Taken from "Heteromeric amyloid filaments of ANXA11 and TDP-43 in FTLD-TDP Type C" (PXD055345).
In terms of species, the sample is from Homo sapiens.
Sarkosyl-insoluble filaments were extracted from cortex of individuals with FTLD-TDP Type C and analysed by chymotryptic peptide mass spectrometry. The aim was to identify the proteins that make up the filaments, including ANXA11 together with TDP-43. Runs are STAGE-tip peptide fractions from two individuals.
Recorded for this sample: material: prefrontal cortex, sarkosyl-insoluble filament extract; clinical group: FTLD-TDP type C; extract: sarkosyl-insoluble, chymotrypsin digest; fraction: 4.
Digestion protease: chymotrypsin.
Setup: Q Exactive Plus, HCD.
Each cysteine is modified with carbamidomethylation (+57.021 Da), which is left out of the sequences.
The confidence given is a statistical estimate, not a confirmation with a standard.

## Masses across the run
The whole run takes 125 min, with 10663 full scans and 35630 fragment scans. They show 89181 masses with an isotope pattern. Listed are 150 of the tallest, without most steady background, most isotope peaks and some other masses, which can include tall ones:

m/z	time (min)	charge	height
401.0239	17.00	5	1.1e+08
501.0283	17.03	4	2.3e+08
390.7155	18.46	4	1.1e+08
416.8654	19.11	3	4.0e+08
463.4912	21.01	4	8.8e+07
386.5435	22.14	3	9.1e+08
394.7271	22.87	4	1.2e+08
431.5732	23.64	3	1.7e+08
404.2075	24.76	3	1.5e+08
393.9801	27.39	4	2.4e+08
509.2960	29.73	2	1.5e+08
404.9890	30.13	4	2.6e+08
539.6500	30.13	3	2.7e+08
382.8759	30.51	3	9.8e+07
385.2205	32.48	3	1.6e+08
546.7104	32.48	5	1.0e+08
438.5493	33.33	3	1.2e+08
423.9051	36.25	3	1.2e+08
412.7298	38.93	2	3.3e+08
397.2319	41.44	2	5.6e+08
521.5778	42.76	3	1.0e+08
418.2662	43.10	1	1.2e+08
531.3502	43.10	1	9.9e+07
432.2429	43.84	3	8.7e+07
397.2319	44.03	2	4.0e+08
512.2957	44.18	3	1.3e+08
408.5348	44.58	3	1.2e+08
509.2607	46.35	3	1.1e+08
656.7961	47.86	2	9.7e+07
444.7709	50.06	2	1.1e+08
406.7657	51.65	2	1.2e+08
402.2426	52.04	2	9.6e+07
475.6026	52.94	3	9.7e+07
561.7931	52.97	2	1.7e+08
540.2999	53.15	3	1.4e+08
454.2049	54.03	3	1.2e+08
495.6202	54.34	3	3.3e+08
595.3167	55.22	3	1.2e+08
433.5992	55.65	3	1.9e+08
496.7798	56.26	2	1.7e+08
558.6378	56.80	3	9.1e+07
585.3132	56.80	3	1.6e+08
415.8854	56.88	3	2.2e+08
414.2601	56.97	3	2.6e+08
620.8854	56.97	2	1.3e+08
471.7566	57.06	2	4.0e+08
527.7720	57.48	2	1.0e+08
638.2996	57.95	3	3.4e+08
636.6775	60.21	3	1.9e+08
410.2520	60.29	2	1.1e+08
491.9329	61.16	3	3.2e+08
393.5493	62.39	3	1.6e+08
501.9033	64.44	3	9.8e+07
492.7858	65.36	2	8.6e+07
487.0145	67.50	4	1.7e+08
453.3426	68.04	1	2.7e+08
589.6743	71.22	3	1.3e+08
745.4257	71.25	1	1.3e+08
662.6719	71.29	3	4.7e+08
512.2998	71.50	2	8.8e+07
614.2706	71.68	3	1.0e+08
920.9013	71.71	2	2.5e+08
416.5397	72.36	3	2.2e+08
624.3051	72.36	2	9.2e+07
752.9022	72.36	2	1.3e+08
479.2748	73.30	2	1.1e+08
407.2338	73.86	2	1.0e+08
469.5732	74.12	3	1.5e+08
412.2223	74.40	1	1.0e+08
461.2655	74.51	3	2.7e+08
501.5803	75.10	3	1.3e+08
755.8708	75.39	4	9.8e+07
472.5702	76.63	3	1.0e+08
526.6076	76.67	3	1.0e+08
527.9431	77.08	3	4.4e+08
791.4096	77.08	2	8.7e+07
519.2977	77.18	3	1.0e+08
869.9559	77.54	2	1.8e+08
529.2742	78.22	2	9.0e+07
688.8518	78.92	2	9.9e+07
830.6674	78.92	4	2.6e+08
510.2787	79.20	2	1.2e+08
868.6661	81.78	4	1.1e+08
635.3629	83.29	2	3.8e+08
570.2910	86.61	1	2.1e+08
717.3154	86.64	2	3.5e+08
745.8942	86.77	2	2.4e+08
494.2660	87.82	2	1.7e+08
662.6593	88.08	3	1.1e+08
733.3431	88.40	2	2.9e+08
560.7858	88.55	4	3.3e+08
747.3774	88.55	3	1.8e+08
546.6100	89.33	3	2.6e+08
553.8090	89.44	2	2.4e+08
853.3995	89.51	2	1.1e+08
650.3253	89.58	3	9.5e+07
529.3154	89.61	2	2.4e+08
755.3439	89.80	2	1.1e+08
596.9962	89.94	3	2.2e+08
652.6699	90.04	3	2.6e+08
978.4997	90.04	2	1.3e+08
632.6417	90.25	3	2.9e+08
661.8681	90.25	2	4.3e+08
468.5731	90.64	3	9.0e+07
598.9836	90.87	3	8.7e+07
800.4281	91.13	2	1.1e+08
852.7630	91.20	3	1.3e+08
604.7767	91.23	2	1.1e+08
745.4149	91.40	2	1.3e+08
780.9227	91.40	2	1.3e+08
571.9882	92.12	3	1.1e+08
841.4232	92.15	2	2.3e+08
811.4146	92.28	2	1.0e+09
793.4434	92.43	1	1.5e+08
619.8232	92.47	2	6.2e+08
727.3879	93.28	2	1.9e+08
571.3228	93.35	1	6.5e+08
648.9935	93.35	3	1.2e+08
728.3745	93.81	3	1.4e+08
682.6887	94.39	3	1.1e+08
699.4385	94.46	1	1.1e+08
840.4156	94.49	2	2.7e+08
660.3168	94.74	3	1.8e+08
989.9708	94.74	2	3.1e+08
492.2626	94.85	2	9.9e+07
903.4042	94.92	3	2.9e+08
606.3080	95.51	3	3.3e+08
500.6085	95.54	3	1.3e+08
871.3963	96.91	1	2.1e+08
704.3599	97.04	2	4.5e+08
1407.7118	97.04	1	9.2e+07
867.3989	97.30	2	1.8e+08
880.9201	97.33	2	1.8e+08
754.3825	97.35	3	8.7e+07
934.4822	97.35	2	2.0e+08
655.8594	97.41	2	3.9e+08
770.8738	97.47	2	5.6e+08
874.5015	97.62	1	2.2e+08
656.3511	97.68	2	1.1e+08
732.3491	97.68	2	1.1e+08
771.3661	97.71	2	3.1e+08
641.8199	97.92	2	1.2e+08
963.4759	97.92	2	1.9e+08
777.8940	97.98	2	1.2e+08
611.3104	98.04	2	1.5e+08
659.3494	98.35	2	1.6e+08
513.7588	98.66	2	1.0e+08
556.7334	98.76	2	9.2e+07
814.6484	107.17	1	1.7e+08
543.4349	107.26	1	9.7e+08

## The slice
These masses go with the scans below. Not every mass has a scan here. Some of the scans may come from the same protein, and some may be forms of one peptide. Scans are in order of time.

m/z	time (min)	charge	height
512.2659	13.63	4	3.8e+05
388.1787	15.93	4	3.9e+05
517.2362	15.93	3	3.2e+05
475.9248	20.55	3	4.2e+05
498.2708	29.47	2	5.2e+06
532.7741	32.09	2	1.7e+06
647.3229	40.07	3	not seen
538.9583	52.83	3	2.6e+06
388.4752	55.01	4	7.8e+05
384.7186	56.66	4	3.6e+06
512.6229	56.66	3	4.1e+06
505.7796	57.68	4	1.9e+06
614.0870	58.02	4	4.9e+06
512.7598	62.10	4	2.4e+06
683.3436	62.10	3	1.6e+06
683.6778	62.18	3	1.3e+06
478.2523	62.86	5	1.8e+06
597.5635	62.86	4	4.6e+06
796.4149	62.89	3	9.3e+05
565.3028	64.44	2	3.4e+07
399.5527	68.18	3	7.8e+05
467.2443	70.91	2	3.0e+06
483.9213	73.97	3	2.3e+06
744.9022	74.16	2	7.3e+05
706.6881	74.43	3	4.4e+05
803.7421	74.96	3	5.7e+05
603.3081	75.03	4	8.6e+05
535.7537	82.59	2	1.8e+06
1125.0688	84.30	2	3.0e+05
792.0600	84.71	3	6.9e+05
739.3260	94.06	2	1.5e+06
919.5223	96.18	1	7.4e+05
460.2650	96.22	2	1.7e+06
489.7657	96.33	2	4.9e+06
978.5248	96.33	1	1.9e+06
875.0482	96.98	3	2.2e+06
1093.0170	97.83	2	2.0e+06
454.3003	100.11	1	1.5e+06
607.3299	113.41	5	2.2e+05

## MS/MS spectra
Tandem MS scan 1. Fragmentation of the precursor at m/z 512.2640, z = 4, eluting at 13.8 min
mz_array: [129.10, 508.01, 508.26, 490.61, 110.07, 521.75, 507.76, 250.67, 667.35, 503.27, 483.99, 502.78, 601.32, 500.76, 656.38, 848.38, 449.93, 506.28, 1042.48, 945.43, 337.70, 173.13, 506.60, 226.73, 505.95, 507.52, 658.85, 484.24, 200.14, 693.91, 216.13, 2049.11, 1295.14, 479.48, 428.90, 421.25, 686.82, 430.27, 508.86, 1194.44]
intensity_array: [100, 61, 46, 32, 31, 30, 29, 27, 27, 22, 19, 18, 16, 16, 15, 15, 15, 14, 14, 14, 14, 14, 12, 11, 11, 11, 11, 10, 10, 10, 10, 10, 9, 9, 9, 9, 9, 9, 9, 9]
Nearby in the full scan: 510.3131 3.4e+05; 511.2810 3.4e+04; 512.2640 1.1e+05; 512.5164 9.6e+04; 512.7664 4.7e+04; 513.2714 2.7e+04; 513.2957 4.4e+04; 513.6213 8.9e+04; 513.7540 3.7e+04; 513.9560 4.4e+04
Peptide: SRKKSSDSKPPSCSERPL
Confidence: strong, 90%
Source protein: Rho GTPase-activating protein 26 (ARHGAP26, Q9UNA1)
Fragment annotation:
601.32,y5
848.38,y7
945.43,y8
1042.48,y9
521.75,y9^2+
686.82,y12^2+
250.67,b4^2+
337.70,b6^2+
502.78,b9^2+
656.38,b6-H2O
507.76,precursor-H2O^4+
508.01,precursor-H2O^4+ M+1
508.26,precursor-H2O^4+ M+2

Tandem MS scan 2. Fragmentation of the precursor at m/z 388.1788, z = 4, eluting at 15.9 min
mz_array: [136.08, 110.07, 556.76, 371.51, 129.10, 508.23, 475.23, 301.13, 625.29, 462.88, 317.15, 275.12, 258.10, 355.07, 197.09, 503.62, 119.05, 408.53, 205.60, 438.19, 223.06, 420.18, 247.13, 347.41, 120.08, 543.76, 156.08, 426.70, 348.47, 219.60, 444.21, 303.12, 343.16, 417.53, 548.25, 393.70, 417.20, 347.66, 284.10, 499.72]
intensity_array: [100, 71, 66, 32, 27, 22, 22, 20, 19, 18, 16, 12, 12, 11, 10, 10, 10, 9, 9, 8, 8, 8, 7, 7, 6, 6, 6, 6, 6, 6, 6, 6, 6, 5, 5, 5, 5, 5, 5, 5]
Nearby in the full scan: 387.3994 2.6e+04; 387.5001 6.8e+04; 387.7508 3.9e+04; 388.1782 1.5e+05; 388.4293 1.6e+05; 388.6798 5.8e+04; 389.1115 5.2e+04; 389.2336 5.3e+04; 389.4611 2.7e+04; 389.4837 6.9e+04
Peptide: YHHPQDRDRYY
Confidence: very strong, 99%
Source protein: Heterogeneous nuclear ribonucleoprotein U-like protein 2 (HNRNPUL2, Q1KMD3)
Fragment annotation:
444.21,y6^2+
508.23,y7^2+
556.76,y8^2+
371.51,y8^3+
625.29,y9^2+
417.20,y9^3+
462.88,y10^3+
347.41,y10^4+
301.13,b2
438.19,b3
219.60,b3^2+
499.72,y7-NH3^2+
548.25,y8-NH3^2+
420.18,b3-H2O
247.13,int. HH-CO
275.12,int. HH
110.07,immonium H
136.08,immonium Y
347.66,y10^4+ M+1
417.53,y9^3+ M+1

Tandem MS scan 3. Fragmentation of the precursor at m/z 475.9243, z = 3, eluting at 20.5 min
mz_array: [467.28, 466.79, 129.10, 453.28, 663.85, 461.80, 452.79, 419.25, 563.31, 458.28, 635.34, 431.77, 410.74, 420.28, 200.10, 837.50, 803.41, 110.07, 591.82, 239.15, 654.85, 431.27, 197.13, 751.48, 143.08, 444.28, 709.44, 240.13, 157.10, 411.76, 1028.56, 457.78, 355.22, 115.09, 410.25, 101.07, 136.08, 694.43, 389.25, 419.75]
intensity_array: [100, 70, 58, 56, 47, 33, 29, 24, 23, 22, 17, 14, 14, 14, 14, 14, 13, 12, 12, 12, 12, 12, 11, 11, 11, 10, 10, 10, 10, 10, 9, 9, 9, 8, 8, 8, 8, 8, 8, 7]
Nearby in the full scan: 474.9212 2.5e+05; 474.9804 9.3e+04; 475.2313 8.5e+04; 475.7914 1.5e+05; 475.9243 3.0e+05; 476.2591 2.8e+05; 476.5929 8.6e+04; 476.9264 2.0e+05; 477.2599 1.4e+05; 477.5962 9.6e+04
Peptide: VGSGPPKGTGLHRY
Confidence: strong, 90%
Source protein: Phosphatidylethanolamine-binding protein 1 (PEBP1, P30086)
Fragment annotation:
803.41,y7
1028.56,y9
563.31,y10^2+
591.82,y11^2+
635.34,y12^2+
663.85,y13^2+
157.10,b2
654.85,y13-H2O^2+
129.10,a2
110.07,immonium H
136.08,immonium Y

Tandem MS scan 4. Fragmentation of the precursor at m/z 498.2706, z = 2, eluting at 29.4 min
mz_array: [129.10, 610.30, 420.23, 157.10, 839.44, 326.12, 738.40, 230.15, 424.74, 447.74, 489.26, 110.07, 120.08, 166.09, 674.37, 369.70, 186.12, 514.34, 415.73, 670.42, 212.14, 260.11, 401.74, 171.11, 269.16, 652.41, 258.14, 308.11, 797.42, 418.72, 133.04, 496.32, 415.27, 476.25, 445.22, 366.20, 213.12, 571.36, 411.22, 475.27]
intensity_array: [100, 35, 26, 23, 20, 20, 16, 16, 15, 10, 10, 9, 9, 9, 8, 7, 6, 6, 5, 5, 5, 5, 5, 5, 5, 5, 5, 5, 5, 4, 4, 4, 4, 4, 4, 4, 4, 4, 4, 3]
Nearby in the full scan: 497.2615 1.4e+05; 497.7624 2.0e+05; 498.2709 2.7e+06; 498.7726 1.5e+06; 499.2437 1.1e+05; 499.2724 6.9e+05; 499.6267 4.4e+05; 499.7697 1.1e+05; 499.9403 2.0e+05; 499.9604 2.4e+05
Peptide: GVTKGKVCF
Confidence: very strong, 99%
Source protein: Heterogeneous nuclear ribonucleoprotein U-like protein 2 (HNRNPUL2, Q1KMD3)
Fragment annotation:
166.09,y1
326.12,y2
610.30,y5
738.40,y6
369.70,y6^2+
839.44,y7
420.23,y7^2+
157.10,b2
258.14,b3
571.36,b6
670.42,b7
415.73,b8^2+
308.11,y2-H2O
411.22,y7-H2O^2+
652.41,b7-H2O
129.10,a2
230.15,a3
489.26,precursor-H2O^2+
186.12,int. KG
260.11,int. VC
415.27,int. TKGK
445.22,int. GKVC
120.08,immonium F
133.04,immonium C(cam)

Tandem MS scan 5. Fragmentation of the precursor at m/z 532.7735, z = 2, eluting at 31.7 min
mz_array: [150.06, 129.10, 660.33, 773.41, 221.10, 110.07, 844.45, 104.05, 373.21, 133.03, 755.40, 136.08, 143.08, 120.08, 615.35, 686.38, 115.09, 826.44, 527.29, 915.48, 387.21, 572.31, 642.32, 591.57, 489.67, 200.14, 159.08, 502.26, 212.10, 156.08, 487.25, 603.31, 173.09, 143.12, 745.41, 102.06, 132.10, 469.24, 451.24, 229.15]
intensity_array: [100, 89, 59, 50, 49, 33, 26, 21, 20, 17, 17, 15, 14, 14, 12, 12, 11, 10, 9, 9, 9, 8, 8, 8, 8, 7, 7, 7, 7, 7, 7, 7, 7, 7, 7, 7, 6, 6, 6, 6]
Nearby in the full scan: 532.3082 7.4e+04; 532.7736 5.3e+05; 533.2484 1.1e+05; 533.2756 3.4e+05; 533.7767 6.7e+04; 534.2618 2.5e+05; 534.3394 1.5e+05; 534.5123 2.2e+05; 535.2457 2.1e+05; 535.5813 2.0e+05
Peptide: GTAKSGTGIAAM
Confidence: very strong, 99%
Source protein: V-type proton ATPase 16 kDa proteolipid subunit c (ATP6V0C, P27449)
Fragment annotation:
150.06,y1
221.10,y2
159.08,b2
502.26,b6
603.31,b7
660.33,b8
773.41,b9
387.21,b9^2+
844.45,b10
915.48,b11
212.10,b3-H2O
642.32,b8-H2O
755.40,b9-H2O
826.44,b10-H2O
115.09,int. AA-CO
143.08,int. AA
173.09,int. TA
200.14,int. AK
104.05,immonium M

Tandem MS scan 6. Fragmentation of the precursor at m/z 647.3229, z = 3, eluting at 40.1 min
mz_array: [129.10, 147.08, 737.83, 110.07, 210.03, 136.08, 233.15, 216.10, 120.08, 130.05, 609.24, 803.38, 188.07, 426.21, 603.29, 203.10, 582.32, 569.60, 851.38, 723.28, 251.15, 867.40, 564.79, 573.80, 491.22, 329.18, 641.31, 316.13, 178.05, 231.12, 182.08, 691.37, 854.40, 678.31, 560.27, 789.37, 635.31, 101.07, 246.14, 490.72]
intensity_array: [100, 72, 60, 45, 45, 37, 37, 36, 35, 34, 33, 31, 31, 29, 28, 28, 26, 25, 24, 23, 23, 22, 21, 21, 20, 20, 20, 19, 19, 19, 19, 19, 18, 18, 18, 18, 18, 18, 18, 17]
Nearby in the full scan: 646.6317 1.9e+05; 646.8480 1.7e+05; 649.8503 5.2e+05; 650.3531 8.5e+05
Peptide: RYCENKFNDKHITTL as its M+1 isotope
Confidence: strong, 90%
Source protein: Ras-related protein Rab-21 (RAB21, Q9UL25)
Fragment annotation:
233.15,y2
609.24,b4
723.28,b5
851.38,b6
678.31,b10^2+
803.38,b12^2+
490.72,b7-H2O^2+
491.22,b7-NH3^2+
737.83,b11-H2O^2+
641.31,precursor-NH3^3+
110.07,immonium H
120.08,immonium F
136.08,immonium Y

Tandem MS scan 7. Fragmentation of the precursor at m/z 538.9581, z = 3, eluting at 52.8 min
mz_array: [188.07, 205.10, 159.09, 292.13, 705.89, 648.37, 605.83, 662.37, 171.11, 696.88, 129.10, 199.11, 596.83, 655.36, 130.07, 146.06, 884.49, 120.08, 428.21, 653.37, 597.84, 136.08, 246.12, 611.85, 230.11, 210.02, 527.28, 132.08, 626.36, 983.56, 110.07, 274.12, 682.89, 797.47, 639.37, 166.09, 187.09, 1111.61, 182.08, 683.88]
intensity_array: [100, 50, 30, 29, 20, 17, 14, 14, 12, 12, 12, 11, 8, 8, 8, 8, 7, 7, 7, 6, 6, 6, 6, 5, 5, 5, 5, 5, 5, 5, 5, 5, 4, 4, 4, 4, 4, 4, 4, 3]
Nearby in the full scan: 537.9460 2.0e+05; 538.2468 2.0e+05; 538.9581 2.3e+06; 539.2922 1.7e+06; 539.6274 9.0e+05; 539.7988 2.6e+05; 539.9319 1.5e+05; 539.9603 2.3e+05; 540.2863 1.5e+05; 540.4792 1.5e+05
Peptide: TPTQVKNRPTSISW
Confidence: very strong, 99%
Source protein: Phosphatidylethanolamine-binding protein 1 (PEBP1, P30086)
Fragment annotation:
205.10,y1
292.13,y2
199.11,b2
428.21,b4
527.28,b5
605.83,b11^2+
662.37,b12^2+
705.89,b13^2+
187.09,y1-H2O
274.12,y2-H2O
596.83,b11-H2O^2+
653.37,b12-H2O^2+
696.88,b13-H2O^2+
171.11,a2
230.11,int. TQ
159.09,immonium W

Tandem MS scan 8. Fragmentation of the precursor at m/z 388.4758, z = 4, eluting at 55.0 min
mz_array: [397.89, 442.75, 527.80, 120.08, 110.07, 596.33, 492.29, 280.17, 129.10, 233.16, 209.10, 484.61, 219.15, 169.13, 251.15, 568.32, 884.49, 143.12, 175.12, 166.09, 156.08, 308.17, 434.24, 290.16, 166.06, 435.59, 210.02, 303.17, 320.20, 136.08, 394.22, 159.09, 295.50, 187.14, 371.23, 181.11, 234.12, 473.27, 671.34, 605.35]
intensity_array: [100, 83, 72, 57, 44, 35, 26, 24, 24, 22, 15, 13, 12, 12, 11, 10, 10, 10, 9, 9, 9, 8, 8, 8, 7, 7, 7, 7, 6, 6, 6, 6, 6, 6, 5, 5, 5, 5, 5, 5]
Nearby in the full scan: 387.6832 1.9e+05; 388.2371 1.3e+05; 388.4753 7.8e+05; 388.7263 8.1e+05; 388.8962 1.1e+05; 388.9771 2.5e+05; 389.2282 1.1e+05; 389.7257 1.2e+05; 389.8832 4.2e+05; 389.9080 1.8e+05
Peptide: VFIHAVPVEERVR
Confidence: very strong, 99%
Source protein: Heterogeneous nuclear ribonucleoprotein U-like protein 2 (HNRNPUL2, Q1KMD3)
Fragment annotation:
175.12,y1
280.17,y4^2+
394.22,y6^2+
884.49,y7
442.75,y7^2+
295.50,y7^3+
492.29,y8^2+
527.80,y9^2+
596.33,y10^2+
397.89,y10^3+
435.59,y11^3+
484.61,y12^3+
568.32,b5
671.34,y5-NH3
434.24,y7-NH3^2+
219.15,a2
181.11,int. HA-CO
209.10,int. HA
251.15,int. IH
308.17,int. HAV
110.07,immonium H
120.08,immonium F

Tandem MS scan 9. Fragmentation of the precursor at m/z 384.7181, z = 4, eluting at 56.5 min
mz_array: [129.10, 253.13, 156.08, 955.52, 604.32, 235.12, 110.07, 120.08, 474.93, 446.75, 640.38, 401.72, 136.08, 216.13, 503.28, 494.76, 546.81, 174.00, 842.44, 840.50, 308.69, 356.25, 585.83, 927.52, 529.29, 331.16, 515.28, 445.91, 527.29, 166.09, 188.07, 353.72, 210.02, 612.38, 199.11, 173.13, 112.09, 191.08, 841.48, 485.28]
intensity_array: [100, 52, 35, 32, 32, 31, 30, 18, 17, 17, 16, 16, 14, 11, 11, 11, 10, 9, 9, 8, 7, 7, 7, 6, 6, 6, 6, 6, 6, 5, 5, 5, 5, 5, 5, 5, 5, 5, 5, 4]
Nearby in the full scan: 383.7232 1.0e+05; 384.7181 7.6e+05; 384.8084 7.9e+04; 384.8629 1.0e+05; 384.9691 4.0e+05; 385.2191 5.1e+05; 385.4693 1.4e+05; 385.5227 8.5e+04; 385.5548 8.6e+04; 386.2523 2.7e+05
Peptide: ISKDSLADRALLPH
Confidence: very strong, 99%
Source protein: Heterogeneous nuclear ribonucleoprotein U-like protein 2 (HNRNPUL2, Q1KMD3)
Fragment annotation:
156.08,y1
253.13,y2
353.72,y6^2+
446.75,y8^2+
546.81,y10^2+
604.32,y11^2+
445.91,y12^3+
474.93,y13^3+
529.29,b10^2+
585.83,b11^2+
235.12,y2-H2O
173.13,a2
331.16,int. SKD
110.07,immonium H
112.09,immonium R-NH3

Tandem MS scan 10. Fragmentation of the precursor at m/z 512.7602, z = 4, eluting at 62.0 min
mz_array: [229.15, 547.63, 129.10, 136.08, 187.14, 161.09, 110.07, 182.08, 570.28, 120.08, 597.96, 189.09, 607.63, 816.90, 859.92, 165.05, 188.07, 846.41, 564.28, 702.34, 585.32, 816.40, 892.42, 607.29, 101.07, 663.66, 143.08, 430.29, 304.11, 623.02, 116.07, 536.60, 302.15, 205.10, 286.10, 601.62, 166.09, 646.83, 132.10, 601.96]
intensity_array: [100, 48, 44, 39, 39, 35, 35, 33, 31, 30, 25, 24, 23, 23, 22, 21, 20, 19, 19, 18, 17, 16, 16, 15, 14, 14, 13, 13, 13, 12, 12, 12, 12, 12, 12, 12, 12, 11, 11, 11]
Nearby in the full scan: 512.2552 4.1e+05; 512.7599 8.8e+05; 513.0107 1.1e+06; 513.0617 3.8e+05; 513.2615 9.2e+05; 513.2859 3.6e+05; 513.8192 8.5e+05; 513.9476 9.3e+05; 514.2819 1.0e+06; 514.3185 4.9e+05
Peptide: TSDLHFQVSKDRYGGQPL
Confidence: strong, 90%
Source protein: Heterogeneous nuclear ribonucleoprotein U-like protein 2 (HNRNPUL2, Q1KMD3)
Fragment annotation:
132.10,y1
229.15,y2
189.09,b2
304.11,b3
846.41,b15^2+
607.29,b16^3+
286.10,b3-H2O
161.09,a2
101.07,immonium Q
110.07,immonium H
120.08,immonium F
136.08,immonium Y
607.63,b16^3+ M+1

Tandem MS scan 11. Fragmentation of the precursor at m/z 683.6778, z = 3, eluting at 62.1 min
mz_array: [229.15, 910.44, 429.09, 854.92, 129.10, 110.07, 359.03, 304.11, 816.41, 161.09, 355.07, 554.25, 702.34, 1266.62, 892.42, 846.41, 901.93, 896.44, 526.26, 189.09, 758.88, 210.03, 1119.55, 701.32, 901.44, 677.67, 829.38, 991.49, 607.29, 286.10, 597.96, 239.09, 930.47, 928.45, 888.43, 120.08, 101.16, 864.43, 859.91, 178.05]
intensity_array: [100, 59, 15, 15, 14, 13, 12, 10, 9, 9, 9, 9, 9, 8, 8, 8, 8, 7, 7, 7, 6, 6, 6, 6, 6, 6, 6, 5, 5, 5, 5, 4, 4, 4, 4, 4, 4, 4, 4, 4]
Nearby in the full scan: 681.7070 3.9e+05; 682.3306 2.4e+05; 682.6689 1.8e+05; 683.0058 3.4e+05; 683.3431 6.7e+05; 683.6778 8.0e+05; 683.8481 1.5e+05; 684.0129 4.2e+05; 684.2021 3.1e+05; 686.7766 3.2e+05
Peptide: TSDLHFQVSKDRYGGQPL as its M+1 isotope
Confidence: very strong, 99%
Source protein: Heterogeneous nuclear ribonucleoprotein U-like protein 2 (HNRNPUL2, Q1KMD3)
Fragment annotation:
229.15,y2
816.41,y14^2+
930.47,y16^2+
189.09,b2
304.11,b3
554.25,b5
701.32,b6
829.38,b7
928.45,b8
846.41,b15^2+
910.44,b16^2+
864.43,y15-NH3^2+
286.10,b3-H2O
901.44,b16-H2O^2+
901.93,b16-NH3^2+
161.09,a2
526.26,a5
677.67,precursor-NH3^3+
110.07,immonium H
120.08,immonium F

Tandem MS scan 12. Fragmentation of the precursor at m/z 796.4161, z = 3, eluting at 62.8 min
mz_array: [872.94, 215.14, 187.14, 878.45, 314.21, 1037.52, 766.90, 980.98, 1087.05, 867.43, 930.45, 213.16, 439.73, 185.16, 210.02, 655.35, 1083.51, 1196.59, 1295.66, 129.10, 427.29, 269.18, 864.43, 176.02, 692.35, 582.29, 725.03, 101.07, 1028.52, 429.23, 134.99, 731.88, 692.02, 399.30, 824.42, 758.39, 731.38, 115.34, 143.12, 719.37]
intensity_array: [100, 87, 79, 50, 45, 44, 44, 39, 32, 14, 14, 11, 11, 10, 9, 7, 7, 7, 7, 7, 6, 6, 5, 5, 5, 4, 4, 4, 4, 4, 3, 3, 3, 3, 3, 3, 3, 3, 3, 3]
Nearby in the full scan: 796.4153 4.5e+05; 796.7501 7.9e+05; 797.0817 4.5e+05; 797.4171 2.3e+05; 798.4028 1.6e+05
Peptide: TLVLTDPDAPSRKDPKYREW
Confidence: strong, 90%
Source protein: Phosphatidylethanolamine-binding protein 1 (PEBP1, P30086)
Fragment annotation:
878.45,y6
439.73,y6^2+
731.38,y11^2+
766.90,y12^2+
824.42,y13^2+
872.94,y14^2+
930.45,y15^2+
980.98,y16^2+
1037.52,y17^2+
692.02,y17^3+
1087.05,y18^2+
725.03,y18^3+
215.14,b2
314.21,b3
427.29,b4
758.39,y12-NH3^2+
1028.52,y17-H2O^2+
187.14,a2
399.30,a4
185.16,int. LV-CO
213.16,int. LV
429.23,int. VLTD
692.35,y17^3+ M+1
731.88,y11^2+ M+1

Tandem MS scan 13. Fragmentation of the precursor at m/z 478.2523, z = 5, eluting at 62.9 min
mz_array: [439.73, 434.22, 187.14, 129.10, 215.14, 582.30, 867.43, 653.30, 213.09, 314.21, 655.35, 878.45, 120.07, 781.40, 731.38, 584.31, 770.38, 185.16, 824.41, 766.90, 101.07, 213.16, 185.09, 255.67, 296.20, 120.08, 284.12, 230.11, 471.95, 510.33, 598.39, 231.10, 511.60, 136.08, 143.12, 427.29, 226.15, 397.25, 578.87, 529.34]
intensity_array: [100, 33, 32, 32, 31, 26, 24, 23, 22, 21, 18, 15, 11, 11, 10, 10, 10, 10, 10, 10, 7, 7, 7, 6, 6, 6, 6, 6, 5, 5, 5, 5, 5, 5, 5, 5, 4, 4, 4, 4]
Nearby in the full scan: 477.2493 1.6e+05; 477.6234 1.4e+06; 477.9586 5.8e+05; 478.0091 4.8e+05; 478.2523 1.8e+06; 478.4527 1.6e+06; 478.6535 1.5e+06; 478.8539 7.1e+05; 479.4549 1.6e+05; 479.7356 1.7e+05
Same neutral mass as scan 12, in a different charge state and at about the same time. The peaks in common include scan 12's b2, b3, b4, y6, y6^2+, y11^2+, y12^2+ and y13^2+.
Peptide: TLVLTDPDAPSRKDPKYREW
Confidence: very strong, 99%
Source protein: Phosphatidylethanolamine-binding protein 1 (PEBP1, P30086)
Fragment annotation:
653.30,y4
781.40,y5
878.45,y6
439.73,y6^2+
731.38,y11^2+
766.90,y12^2+
511.60,y12^3+
824.41,y13^2+
582.30,y14^3+
215.14,b2
314.21,b3
427.29,b4
296.20,b3-H2O
510.33,b5-H2O
187.14,a2
185.09,int. PS
185.16,int. LV-CO
213.09,int. DP
213.16,int. LV
226.15,int. PK
284.12,int. PDA
584.31,int. PSRKD
136.08,immonium Y

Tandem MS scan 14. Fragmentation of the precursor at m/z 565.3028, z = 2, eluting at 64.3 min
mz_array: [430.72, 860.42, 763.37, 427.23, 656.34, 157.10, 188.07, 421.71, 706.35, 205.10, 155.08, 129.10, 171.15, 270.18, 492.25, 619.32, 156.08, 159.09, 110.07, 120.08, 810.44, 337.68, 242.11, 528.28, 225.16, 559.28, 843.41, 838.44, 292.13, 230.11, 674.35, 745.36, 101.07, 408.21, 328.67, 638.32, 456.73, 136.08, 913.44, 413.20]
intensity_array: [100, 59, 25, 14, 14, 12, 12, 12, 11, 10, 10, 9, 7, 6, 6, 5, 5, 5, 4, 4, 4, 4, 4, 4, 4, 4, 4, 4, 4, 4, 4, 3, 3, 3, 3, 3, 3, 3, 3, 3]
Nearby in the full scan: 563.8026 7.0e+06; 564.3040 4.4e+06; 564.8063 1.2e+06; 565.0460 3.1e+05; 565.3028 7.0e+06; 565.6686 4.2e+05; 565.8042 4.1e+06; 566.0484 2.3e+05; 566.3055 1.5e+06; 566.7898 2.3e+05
Peptide: VGLPGSGKTQW
Confidence: very strong, 99%
Source protein: Heterogeneous nuclear ribonucleoprotein U-like protein 2 (HNRNPUL2, Q1KMD3)
Fragment annotation:
205.10,y1
619.32,y5
706.35,y6
763.37,y7
860.42,y8
430.72,y8^2+
157.10,b2
270.18,b3
745.36,y7-H2O
421.71,y8-H2O^2+
129.10,a2
155.08,int. PG
230.11,int. TQ
242.11,int. PGS
427.23,int. PGSGK
528.28,int. PGSGKT
101.07,immonium Q
159.09,immonium W

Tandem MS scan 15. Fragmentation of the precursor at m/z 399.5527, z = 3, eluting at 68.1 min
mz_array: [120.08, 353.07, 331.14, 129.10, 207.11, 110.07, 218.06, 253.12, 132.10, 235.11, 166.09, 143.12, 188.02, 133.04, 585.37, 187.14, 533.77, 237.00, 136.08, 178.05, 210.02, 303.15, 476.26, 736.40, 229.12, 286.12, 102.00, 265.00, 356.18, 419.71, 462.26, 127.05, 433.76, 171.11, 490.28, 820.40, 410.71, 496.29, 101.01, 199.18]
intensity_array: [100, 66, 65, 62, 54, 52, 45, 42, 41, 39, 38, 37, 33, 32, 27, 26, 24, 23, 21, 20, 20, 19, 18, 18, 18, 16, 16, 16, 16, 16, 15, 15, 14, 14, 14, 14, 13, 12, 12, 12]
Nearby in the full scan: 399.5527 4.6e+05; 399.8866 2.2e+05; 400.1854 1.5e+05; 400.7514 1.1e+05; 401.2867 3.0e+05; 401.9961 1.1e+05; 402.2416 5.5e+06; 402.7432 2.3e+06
Peptide: CGILEKHLNL
Confidence: very strong, 99%
Source protein: Rho GTPase-activating protein 26 (ARHGAP26, Q9UNA1)
Fragment annotation:
132.10,y1
496.29,y4
433.76,y7^2+
218.06,b2
331.14,b3
419.71,b7^2+
476.26,b8^2+
229.12,y2-NH3
736.40,y6-NH3
820.40,b7-H2O
410.71,b7-H2O^2+
133.04,a1
303.15,a3
110.07,immonium H

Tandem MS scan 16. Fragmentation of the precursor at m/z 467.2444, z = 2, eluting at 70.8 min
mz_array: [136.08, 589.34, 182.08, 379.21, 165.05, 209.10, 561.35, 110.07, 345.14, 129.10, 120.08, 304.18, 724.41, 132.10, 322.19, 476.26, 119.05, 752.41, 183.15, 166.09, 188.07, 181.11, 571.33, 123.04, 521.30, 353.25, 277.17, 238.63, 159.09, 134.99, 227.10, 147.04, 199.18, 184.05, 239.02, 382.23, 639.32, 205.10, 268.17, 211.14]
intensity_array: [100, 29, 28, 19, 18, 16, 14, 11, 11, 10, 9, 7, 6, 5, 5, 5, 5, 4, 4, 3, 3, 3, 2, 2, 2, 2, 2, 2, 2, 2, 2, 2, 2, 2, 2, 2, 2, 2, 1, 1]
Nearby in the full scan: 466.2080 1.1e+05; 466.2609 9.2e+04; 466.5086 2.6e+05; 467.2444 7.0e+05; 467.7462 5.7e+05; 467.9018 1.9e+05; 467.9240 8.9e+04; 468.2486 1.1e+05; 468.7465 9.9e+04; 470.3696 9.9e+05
Peptide: HALGPIYY
Confidence: very strong, 99%
Source protein: Ras-related protein Rab-21 (RAB21, Q9UL25)
Fragment annotation:
182.08,y1
345.14,y2
209.10,b2
322.19,b3
379.21,b4
476.26,b5
238.63,b5^2+
589.34,b6
752.41,b7
304.18,b3-H2O
571.33,b6-H2O
181.11,a2
561.35,a6
724.41,a7
183.15,int. PI-CO
211.14,int. PI
268.17,int. LGP
110.07,immonium H
136.08,immonium Y

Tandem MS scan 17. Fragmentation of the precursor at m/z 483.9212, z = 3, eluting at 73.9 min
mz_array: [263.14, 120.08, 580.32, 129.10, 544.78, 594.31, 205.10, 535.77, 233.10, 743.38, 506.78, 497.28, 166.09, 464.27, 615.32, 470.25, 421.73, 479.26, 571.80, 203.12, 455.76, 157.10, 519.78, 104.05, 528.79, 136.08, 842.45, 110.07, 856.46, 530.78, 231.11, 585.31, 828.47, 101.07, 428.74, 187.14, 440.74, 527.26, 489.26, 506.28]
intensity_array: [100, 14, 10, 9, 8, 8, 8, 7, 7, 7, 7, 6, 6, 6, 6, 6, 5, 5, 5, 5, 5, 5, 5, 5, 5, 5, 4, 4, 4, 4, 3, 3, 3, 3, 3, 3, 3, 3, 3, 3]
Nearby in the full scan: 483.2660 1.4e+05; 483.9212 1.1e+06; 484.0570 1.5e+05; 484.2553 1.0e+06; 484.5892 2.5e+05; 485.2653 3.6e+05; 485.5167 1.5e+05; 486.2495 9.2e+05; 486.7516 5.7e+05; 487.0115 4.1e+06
Peptide: QRDSKQITMVPF
Confidence: very strong, 99%
Source protein: Rho GTPase-activating protein 26 (ARHGAP26, Q9UNA1)
Fragment annotation:
166.09,y1
263.14,y2
615.32,b5
743.38,b6
856.46,b7
428.74,b7^2+
479.26,b8^2+
544.78,b9^2+
594.31,b10^2+
470.25,b8-H2O^2+
535.77,b9-H2O^2+
585.31,b10-H2O^2+
101.07,a1
828.47,a7
205.10,int. TM-CO
233.10,int. TM
104.05,immonium M
120.08,immonium F

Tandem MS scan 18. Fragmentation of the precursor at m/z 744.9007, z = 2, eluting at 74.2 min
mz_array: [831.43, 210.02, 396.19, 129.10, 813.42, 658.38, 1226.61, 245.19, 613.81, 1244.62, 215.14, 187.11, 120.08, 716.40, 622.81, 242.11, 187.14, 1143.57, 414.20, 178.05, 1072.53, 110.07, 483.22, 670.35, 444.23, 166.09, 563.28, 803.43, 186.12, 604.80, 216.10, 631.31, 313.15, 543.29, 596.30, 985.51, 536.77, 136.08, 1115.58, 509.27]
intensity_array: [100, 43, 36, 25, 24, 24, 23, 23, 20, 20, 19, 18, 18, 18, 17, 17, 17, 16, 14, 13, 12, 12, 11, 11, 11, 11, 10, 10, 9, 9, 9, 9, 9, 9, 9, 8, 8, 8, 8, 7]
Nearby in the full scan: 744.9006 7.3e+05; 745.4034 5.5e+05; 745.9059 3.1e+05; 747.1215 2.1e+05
Peptide: SNRVSSISPGSATLL
Confidence: strong, 90%
Source protein: Ubiquinone biosynthesis monooxygenase COQ6, mitochondrial (COQ6, Q9Y2Z9)
Fragment annotation:
245.19,y2
658.38,y7
631.31,b6
831.43,b8
985.51,b10
1072.53,b11
536.77,b11^2+
1143.57,b12
1244.62,b13
622.81,b13^2+
813.42,b8-H2O
563.28,b12-H2O^2+
1226.61,b13-H2O
613.81,b13-H2O^2+
670.35,b14-H2O^2+
1115.58,a12
187.11,int. VS
187.14,int. TL-CO
215.14,int. TL
216.10,int. GSA
242.11,int. SPG
313.15,int. PGSA
414.20,int. PGSAT

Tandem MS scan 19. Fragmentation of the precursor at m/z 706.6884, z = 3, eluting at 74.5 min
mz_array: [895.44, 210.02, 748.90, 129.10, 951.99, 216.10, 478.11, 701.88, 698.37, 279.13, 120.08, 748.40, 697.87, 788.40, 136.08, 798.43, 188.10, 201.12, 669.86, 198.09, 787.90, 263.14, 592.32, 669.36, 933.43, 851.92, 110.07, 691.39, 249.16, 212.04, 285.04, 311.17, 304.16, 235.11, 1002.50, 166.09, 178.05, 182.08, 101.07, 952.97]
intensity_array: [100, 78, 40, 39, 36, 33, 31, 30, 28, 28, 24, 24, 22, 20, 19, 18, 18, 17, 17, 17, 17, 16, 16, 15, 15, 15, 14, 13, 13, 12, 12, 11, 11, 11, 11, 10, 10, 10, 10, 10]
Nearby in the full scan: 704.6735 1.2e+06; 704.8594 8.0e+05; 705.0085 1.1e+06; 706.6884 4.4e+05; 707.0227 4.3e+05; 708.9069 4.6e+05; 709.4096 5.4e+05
Peptide: NTISQGDVRLTPEDFARAQ
Confidence: strong, 90%
Source protein: Vacuolar protein sorting-associated protein VTA1 homolog (VTA1, Q9NP79)
Fragment annotation:
592.32,y5
933.43,y8
701.88,y12^2+
787.90,y14^2+
851.92,y15^2+
895.44,y16^2+
951.99,y17^2+
1002.50,y18^2+
216.10,b2
198.09,b2-H2O
311.17,b3-H2O
188.10,a2
101.07,immonium Q
120.08,immonium F
788.40,y14^2+ M+1

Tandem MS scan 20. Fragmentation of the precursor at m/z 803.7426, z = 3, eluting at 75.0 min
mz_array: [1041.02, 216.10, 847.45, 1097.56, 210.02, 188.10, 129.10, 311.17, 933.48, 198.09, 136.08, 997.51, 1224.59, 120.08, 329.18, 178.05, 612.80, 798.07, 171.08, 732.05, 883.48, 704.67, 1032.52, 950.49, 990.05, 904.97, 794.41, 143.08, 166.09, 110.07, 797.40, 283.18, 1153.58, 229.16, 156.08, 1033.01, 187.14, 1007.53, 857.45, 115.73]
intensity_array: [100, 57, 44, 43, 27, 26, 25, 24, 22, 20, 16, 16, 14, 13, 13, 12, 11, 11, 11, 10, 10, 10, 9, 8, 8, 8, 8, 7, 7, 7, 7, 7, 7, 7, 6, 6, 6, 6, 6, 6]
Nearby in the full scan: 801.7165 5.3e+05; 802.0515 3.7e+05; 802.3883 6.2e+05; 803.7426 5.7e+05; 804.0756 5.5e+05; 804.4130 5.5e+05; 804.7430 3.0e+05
Relative to scan 19, this peptide measures about 291.16 Da heavier. Recurring here: that scan's b2. Shifted by that mass, divided by the ion's charge: that scan's y5 to 883.48 (y7 here), y8 to 1224.59 (y10 here), y12^2+ to 847.45 (y14^2+ here), y14^2+ to 933.48 (y16^2+ here), y15^2+ to 997.51 (y17^2+ here).
Peptide: NTISQGDVRLTPEDFARAQKY
Confidence: strong, 90%
Source protein: Vacuolar protein sorting-associated protein VTA1 homolog (VTA1, Q9NP79)
Fragment annotation:
883.48,y7
1224.59,y10
612.80,y10^2+
847.45,y14^2+
904.97,y15^2+
933.48,y16^2+
997.51,y17^2+
1041.02,y18^2+
1097.56,y19^2+
732.05,y19^3+
216.10,b2
329.18,b3
198.09,b2-H2O
311.17,b3-H2O
188.10,a2
798.07,precursor-NH3^3+
120.08,immonium F
136.08,immonium Y

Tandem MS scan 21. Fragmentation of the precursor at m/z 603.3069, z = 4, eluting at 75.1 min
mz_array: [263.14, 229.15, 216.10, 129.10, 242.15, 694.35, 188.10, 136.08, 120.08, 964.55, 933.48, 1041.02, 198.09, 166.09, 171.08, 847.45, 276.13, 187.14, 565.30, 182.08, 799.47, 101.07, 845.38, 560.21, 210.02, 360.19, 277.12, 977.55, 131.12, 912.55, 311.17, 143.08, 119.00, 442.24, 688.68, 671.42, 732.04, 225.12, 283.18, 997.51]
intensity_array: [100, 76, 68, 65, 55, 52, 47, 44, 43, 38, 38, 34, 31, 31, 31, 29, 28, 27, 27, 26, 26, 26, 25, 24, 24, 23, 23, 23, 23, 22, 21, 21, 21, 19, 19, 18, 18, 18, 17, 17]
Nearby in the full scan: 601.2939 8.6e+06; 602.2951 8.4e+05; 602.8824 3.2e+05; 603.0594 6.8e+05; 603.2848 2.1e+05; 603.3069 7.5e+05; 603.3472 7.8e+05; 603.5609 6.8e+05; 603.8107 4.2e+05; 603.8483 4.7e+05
Peptide: NTISQGDVRLTPEDFARAQKY as its M+1 isotope
Confidence: strong, 90%
Source protein: Vacuolar protein sorting-associated protein VTA1 homolog (VTA1, Q9NP79)
Fragment annotation:
182.08,y1
442.24,y7^2+
847.45,y14^2+
565.30,y14^3+
933.48,y16^2+
997.51,y17^2+
1041.02,y18^2+
694.35,y18^3+
732.04,y19^3+
216.10,b2
360.19,y6-NH3^2+
198.09,b2-H2O
311.17,b3-H2O
188.10,a2
101.07,immonium Q
120.08,immonium F
136.08,immonium Y

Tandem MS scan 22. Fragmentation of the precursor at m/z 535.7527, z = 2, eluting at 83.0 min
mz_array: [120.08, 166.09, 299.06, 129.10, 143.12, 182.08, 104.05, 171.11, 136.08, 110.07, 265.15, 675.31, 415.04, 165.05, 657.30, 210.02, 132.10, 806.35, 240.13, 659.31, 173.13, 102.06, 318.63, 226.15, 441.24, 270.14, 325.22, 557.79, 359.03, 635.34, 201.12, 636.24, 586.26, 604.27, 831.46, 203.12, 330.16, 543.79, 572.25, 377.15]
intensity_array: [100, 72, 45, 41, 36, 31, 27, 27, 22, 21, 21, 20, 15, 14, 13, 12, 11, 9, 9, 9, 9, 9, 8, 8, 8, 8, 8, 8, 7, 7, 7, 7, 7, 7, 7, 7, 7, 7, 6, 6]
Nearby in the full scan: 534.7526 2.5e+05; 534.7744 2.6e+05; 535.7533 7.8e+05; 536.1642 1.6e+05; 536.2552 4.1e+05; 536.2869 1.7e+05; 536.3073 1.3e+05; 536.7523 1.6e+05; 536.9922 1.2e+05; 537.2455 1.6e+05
Peptide: AVM(ox)GASAAMVF
Confidence: very strong, 98%
Source protein: V-type proton ATPase 16 kDa proteolipid subunit c (ATP6V0C, P27449)
Fragment annotation:
166.09,y1
265.15,y2
171.11,b2
604.27,b7
675.31,b8
806.35,b9
586.26,b7-H2O
657.30,b8-H2O
143.12,a2
104.05,immonium M
120.08,immonium F

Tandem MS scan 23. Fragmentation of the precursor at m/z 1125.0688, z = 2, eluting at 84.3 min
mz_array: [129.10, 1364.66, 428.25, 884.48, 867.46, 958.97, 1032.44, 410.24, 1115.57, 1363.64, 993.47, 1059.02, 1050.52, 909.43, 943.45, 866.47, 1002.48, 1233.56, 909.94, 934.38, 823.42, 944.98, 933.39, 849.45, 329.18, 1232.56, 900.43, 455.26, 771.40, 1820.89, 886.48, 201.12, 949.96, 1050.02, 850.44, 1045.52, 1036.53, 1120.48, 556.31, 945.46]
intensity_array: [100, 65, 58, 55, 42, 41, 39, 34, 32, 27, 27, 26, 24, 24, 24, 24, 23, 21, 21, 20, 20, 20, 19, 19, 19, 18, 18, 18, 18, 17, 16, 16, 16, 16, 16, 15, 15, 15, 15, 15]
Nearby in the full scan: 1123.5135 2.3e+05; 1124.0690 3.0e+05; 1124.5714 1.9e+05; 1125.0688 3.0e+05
Peptide: EAKVTQNLPMKEGCTEVSLL as its M+2 isotope
Confidence: weak, 45%
Could also be: EAKVTQN(deam)LPMKEGCTEVSLL as its M+1 isotope - very weak, 10%; none of these - weak, 45%
Source protein: Heterogeneous nuclear ribonucleoprotein U-like protein 2 (HNRNPUL2, Q1KMD3), if the peptide is right
Fragment annotation, assuming the first:
1363.64,y12
329.18,b3
428.25,b4
771.40,b7
884.48,b8
410.24,b4-H2O
866.47,b8-H2O
867.46,b8-NH3
900.43,b16-NH3^2+
949.96,b17-NH3^2+
993.47,b18-NH3^2+
1050.02,b19-NH3^2+
1115.57,precursor-NH3^2+
1050.52,b19-NH3^2+ M+1
1364.66,y12 M+1

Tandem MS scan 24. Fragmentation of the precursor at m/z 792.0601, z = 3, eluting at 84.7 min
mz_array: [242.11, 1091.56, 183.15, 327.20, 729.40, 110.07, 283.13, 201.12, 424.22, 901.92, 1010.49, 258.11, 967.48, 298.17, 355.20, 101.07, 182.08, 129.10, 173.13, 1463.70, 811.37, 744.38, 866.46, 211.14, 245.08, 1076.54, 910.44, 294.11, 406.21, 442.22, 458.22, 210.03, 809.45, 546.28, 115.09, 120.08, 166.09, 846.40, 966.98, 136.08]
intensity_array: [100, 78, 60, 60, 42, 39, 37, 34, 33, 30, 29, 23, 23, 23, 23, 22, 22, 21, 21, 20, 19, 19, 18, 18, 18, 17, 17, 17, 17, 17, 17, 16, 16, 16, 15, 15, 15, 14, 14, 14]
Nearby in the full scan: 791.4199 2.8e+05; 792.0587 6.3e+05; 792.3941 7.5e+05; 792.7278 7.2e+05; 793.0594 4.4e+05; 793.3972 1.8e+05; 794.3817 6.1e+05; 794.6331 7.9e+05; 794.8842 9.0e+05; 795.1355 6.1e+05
Peptide: SGPLSLQEVDEQPQHPLHVTY
Confidence: very strong, 99%
Source protein: Phosphatidylethanolamine-binding protein 1 (PEBP1, P30086)
Fragment annotation:
182.08,y1
283.13,y2
729.40,y6
866.46,y7
1091.56,y9
546.28,y9^2+
1463.70,y12
846.40,y14^2+
910.44,y15^2+
966.98,y16^2+
1010.49,y17^2+
242.11,b3
355.20,b4
442.22,b5
901.92,y15-NH3^2+
424.22,b5-H2O
327.20,a4
173.13,int. LS-CO
183.15,int. PL-CO
201.12,int. LS
211.14,int. PL
245.08,int. DE
258.11,int. QE
298.17,int. PLS
458.22,int. SLQE
101.07,immonium Q
110.07,immonium H
136.08,immonium Y
967.48,y16^2+ M+1

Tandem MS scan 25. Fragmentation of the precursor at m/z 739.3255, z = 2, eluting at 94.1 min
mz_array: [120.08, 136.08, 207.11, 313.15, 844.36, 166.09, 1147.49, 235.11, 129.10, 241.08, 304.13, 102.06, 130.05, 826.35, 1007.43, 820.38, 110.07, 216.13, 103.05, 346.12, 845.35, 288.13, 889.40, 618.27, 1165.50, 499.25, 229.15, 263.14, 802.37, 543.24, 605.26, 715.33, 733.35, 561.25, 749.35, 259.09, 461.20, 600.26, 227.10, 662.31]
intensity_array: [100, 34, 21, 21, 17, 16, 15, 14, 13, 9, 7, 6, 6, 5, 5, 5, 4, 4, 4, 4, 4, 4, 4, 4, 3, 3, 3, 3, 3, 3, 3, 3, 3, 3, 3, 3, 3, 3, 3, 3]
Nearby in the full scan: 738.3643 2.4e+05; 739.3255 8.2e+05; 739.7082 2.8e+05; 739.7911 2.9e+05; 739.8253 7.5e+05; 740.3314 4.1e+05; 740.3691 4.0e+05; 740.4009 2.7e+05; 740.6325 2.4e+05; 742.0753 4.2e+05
Peptide: (ac)-SESKSGPEYASFF
Confidence: very strong, 99%
Source protein: V-type proton ATPase 16 kDa proteolipid subunit c (ATP6V0C, P27449)
Fragment annotation:
166.09,y1
313.15,y2
130.05,b1
259.09,b2
346.12,b3
561.25,b5
618.27,b6
715.33,b7
844.36,b8
1007.43,b9
1165.50,b11
241.08,b2-H2O
543.24,b5-H2O
600.26,b6-H2O
826.35,b8-H2O
1147.49,b11-H2O
102.06,a1
207.11,int. YA-CO
216.13,int. SK
227.10,int. PE
235.11,int. YA
461.20,int. PEYA
120.08,immonium F
136.08,immonium Y

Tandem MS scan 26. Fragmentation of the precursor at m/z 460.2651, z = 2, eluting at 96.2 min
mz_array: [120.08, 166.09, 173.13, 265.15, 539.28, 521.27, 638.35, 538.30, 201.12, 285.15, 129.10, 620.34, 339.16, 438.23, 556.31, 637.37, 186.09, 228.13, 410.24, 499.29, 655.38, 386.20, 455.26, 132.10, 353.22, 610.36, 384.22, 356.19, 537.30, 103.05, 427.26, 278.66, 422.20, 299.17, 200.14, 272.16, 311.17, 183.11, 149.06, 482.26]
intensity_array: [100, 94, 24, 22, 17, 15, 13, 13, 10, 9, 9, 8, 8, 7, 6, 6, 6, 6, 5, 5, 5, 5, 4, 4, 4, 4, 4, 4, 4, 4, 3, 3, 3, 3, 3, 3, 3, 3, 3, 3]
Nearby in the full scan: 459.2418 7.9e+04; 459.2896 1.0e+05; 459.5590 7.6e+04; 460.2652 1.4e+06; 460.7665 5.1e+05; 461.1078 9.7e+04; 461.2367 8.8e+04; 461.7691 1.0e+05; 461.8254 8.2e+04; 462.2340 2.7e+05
Peptide: TVANLGVVF
Confidence: very strong, 99%
Source protein: Rho GTPase-activating protein 26 (ARHGAP26, Q9UNA1) (or a close relative)
Fragment annotation:
166.09,y1
265.15,y2
201.12,b2
272.16,b3
386.20,b4
499.29,b5
556.31,b6
655.38,b7
183.11,b2-H2O
482.26,b5-NH3
538.30,b6-H2O
539.28,b6-NH3
637.37,b7-H2O
638.35,b7-NH3
173.13,a2
186.09,int. AN
200.14,int. NL-CO
228.13,int. NL
285.15,int. VAN
299.17,int. ANL
356.19,int. ANLG
384.22,int. NLGV
120.08,immonium F

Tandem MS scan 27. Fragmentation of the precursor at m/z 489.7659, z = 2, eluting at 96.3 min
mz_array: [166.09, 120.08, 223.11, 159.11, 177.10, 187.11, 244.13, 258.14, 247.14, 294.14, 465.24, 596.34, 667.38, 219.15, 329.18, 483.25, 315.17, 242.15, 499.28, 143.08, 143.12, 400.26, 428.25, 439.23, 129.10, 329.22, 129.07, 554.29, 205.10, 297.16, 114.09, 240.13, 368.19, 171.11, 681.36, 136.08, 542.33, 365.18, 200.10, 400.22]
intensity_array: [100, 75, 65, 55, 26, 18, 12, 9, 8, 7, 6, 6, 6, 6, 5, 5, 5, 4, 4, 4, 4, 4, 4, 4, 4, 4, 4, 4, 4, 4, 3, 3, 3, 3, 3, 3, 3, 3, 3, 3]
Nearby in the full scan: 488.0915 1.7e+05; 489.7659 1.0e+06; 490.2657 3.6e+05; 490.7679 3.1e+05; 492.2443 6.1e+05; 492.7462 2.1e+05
Peptide: SVGLSGLAAGF
Confidence: very strong, 99%
Source protein: V-type proton ATPase 16 kDa proteolipid subunit c (ATP6V0C, P27449)
Fragment annotation:
166.09,y1
223.11,y2
294.14,y3
365.18,y4
187.11,b2
244.13,b3
205.10,y2-H2O
483.25,b6-H2O
596.34,b7-H2O
667.38,b8-H2O
159.11,a2
129.07,int. AG
143.08,int. AA
143.12,int. GL-CO
171.11,int. GL
200.10,int. AAG
240.13,int. GLS-H2O
242.15,int. GLA
258.14,int. GLS
315.17,int. GLSG
329.18,int. SGLA
120.08,immonium F

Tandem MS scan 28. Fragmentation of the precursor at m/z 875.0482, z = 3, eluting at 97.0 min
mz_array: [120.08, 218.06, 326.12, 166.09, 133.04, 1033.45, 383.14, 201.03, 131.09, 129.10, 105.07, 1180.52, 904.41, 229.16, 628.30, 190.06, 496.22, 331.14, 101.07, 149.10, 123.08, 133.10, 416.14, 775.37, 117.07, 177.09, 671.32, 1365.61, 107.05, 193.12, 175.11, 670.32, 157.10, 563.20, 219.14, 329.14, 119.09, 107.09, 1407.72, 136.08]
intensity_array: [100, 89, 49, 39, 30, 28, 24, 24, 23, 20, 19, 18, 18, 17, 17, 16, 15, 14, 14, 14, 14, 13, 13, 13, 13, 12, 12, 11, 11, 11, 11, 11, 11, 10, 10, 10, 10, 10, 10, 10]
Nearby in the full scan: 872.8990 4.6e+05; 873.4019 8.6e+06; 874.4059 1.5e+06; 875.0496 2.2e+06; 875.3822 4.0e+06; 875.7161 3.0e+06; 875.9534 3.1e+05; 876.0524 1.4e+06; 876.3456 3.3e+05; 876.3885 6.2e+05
Peptide: KAENGQFEEFGQTFGENDVIGCF
Confidence: strong, 90%
Source protein: Heterogeneous nuclear ribonucleoprotein U-like protein 2 (HNRNPUL2, Q1KMD3)
Fragment annotation:
166.09,y1
326.12,y2
383.14,y3
496.22,y4
628.30,b6
775.37,b7
904.41,b8
1033.45,b9
1180.52,b10
1365.61,b12
190.06,int. GC-CO
218.06,int. GC
329.14,int. NDV
331.14,int. IGC
416.14,int. GEND
101.07,immonium Q
120.08,immonium F
133.04,immonium C(cam)

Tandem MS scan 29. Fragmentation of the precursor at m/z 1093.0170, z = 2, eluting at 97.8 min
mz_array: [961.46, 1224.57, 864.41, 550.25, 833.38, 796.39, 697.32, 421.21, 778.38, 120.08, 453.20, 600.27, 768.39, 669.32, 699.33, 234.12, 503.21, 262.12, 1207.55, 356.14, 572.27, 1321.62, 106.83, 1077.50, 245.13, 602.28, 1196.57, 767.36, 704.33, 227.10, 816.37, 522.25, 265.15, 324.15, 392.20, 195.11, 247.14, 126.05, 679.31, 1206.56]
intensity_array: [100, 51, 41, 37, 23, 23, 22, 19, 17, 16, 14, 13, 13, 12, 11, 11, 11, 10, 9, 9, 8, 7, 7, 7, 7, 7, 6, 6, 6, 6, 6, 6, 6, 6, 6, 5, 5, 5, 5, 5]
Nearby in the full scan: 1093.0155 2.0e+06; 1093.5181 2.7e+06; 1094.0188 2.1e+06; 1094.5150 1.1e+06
Peptide: NFGQKEEPFFPPPEEFVF
Confidence: strong, 90%
Source protein: Heterogeneous nuclear ribonucleoprotein U-like protein 2 (HNRNPUL2, Q1KMD3)
Fragment annotation:
265.15,y2
767.36,y6
864.41,y7
961.46,y8
262.12,b2
704.33,b6
833.38,b7
1077.50,b9
1224.57,b10
1321.62,b11
1206.56,b10-H2O
1207.55,b10-NH3
234.12,a2
1196.57,a10
227.10,int. EP
245.13,int. PF
324.15,int. PPE
356.14,int. EEP
392.20,int. PFF
421.21,int. PPPE
453.20,int. PPEE
503.21,int. EEPF
550.25,int. PPPEE
600.27,int. PPEEF
602.28,int. PEEFV
697.32,int. PPPEEF
699.33,int. PPEEFV
120.08,immonium F

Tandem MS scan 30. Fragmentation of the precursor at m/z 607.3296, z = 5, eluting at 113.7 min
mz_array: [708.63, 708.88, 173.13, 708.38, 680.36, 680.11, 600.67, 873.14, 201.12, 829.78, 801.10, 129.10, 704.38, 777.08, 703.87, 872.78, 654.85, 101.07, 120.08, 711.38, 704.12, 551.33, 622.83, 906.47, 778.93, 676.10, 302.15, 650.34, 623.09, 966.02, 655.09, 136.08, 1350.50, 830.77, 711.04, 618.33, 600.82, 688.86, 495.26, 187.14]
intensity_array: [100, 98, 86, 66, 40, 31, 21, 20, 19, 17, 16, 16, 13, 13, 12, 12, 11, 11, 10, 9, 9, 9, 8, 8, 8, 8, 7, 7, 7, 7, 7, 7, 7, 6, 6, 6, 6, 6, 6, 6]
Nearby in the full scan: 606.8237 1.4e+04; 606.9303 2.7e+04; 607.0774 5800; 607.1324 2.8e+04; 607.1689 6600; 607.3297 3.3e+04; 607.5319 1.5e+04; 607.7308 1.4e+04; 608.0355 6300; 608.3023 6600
Peptide: no peptide assigned

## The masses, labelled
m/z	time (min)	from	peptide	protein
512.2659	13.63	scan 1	SRKKSSDSKPPSCSERPL	ARHGAP26
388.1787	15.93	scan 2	YHHPQDRDRYY	HNRNPUL2
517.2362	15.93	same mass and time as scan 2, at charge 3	YHHPQDRDRYY	HNRNPUL2
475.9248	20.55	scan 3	VGSGPPKGTGLHRY	PEBP1
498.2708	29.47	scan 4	GVTKGKVCF	HNRNPUL2
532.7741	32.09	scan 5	GTAKSGTGIAAM	ATP6V0C
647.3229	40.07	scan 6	RYCENKFNDKHITTL as its M+1 isotope	RAB21
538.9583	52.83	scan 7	TPTQVKNRPTSISW	PEBP1
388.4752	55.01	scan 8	VFIHAVPVEERVR	HNRNPUL2
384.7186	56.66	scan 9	ISKDSLADRALLPH	HNRNPUL2
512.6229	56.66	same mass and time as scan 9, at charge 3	ISKDSLADRALLPH	HNRNPUL2
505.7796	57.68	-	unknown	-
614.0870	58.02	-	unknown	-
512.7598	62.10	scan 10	TSDLHFQVSKDRYGGQPL	HNRNPUL2
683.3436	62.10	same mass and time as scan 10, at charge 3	TSDLHFQVSKDRYGGQPL	HNRNPUL2
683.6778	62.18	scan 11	TSDLHFQVSKDRYGGQPL as its M+1 isotope	HNRNPUL2
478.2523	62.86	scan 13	TLVLTDPDAPSRKDPKYREW	PEBP1
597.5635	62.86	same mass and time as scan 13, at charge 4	TLVLTDPDAPSRKDPKYREW	PEBP1
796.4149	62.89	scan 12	TLVLTDPDAPSRKDPKYREW	PEBP1
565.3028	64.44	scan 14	VGLPGSGKTQW	HNRNPUL2
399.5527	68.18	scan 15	CGILEKHLNL	ARHGAP26
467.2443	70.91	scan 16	HALGPIYY	RAB21
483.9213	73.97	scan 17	QRDSKQITMVPF	ARHGAP26
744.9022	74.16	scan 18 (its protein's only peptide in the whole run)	SNRVSSISPGSATLL	COQ6 (rests on one peptide)
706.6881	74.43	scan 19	NTISQGDVRLTPEDFARAQ	VTA1
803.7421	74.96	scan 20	NTISQGDVRLTPEDFARAQKY	VTA1
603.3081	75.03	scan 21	NTISQGDVRLTPEDFARAQKY as its M+1 isotope	VTA1
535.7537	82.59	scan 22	AVM(ox)GASAAMVF	ATP6V0C
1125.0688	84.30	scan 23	EAKVTQNLPMKEGCTEVSLL as its M+2 isotope (only a guess)	HNRNPUL2, if the peptide is right
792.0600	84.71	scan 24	SGPLSLQEVDEQPQHPLHVTY	PEBP1
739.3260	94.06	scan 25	(ac)-SESKSGPEYASFF	ATP6V0C
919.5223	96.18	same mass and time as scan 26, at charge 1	TVANLGVVF	ARHGAP26 (or a close relative)
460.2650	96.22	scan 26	TVANLGVVF	ARHGAP26 (or a close relative)
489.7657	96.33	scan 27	SVGLSGLAAGF	ATP6V0C
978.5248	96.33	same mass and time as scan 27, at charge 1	SVGLSGLAAGF	ATP6V0C
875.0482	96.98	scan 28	KAENGQFEEFGQTFGENDVIGCF	HNRNPUL2
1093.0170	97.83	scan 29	NFGQKEEPFFPPPEEFVF	HNRNPUL2
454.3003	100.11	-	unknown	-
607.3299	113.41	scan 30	unknown	-

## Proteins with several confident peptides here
- Scans 1, 15, 17 and 26: 4 peptides of Rho GTPase-activating protein 26 (ARHGAP26, Q9UNA1). These scans cover residues 142-151, 292-303, 524-532 and 584-601 of its 814 residues. 1 of the peptides could also come from a close relative.
- Scans 2, 4, 8, 9, 10, 11, 14, 28 and 29: 8 peptides of Heterogeneous nuclear ribonucleoprotein U-like protein 2 (HNRNPUL2, Q1KMD3). These scans cover residues 252-269, 286-294, 342-364, 389-402, 413-441, 458-468 and 727-737 of its 747 residues. Scan 23 may belong here too.
- Scans 3, 7, 12, 13 and 24: 4 peptides of Phosphatidylethanolamine-binding protein 1 (PEBP1, P30086). These scans cover residues 9-29, 42-55, 65-84 and 107-120 of its 187 residues.
- Scans 5, 22, 25 and 27: 4 peptides of V-type proton ATPase 16 kDa proteolipid subunit c (ATP6V0C, P27449). These scans cover residues 2-25, 33-44 and 98-108 of its 155 residues.
- Scans 6 and 16: 2 peptides of Ras-related protein Rab-21 (RAB21, Q9UL25). These scans cover residues 38-52 and 82-89 of its 225 residues.
- Scans 19, 20 and 21: 2 peptides of Vacuolar protein sorting-associated protein VTA1 homolog (VTA1, Q9NP79). These scans cover residues 255-275 of its 307 residues.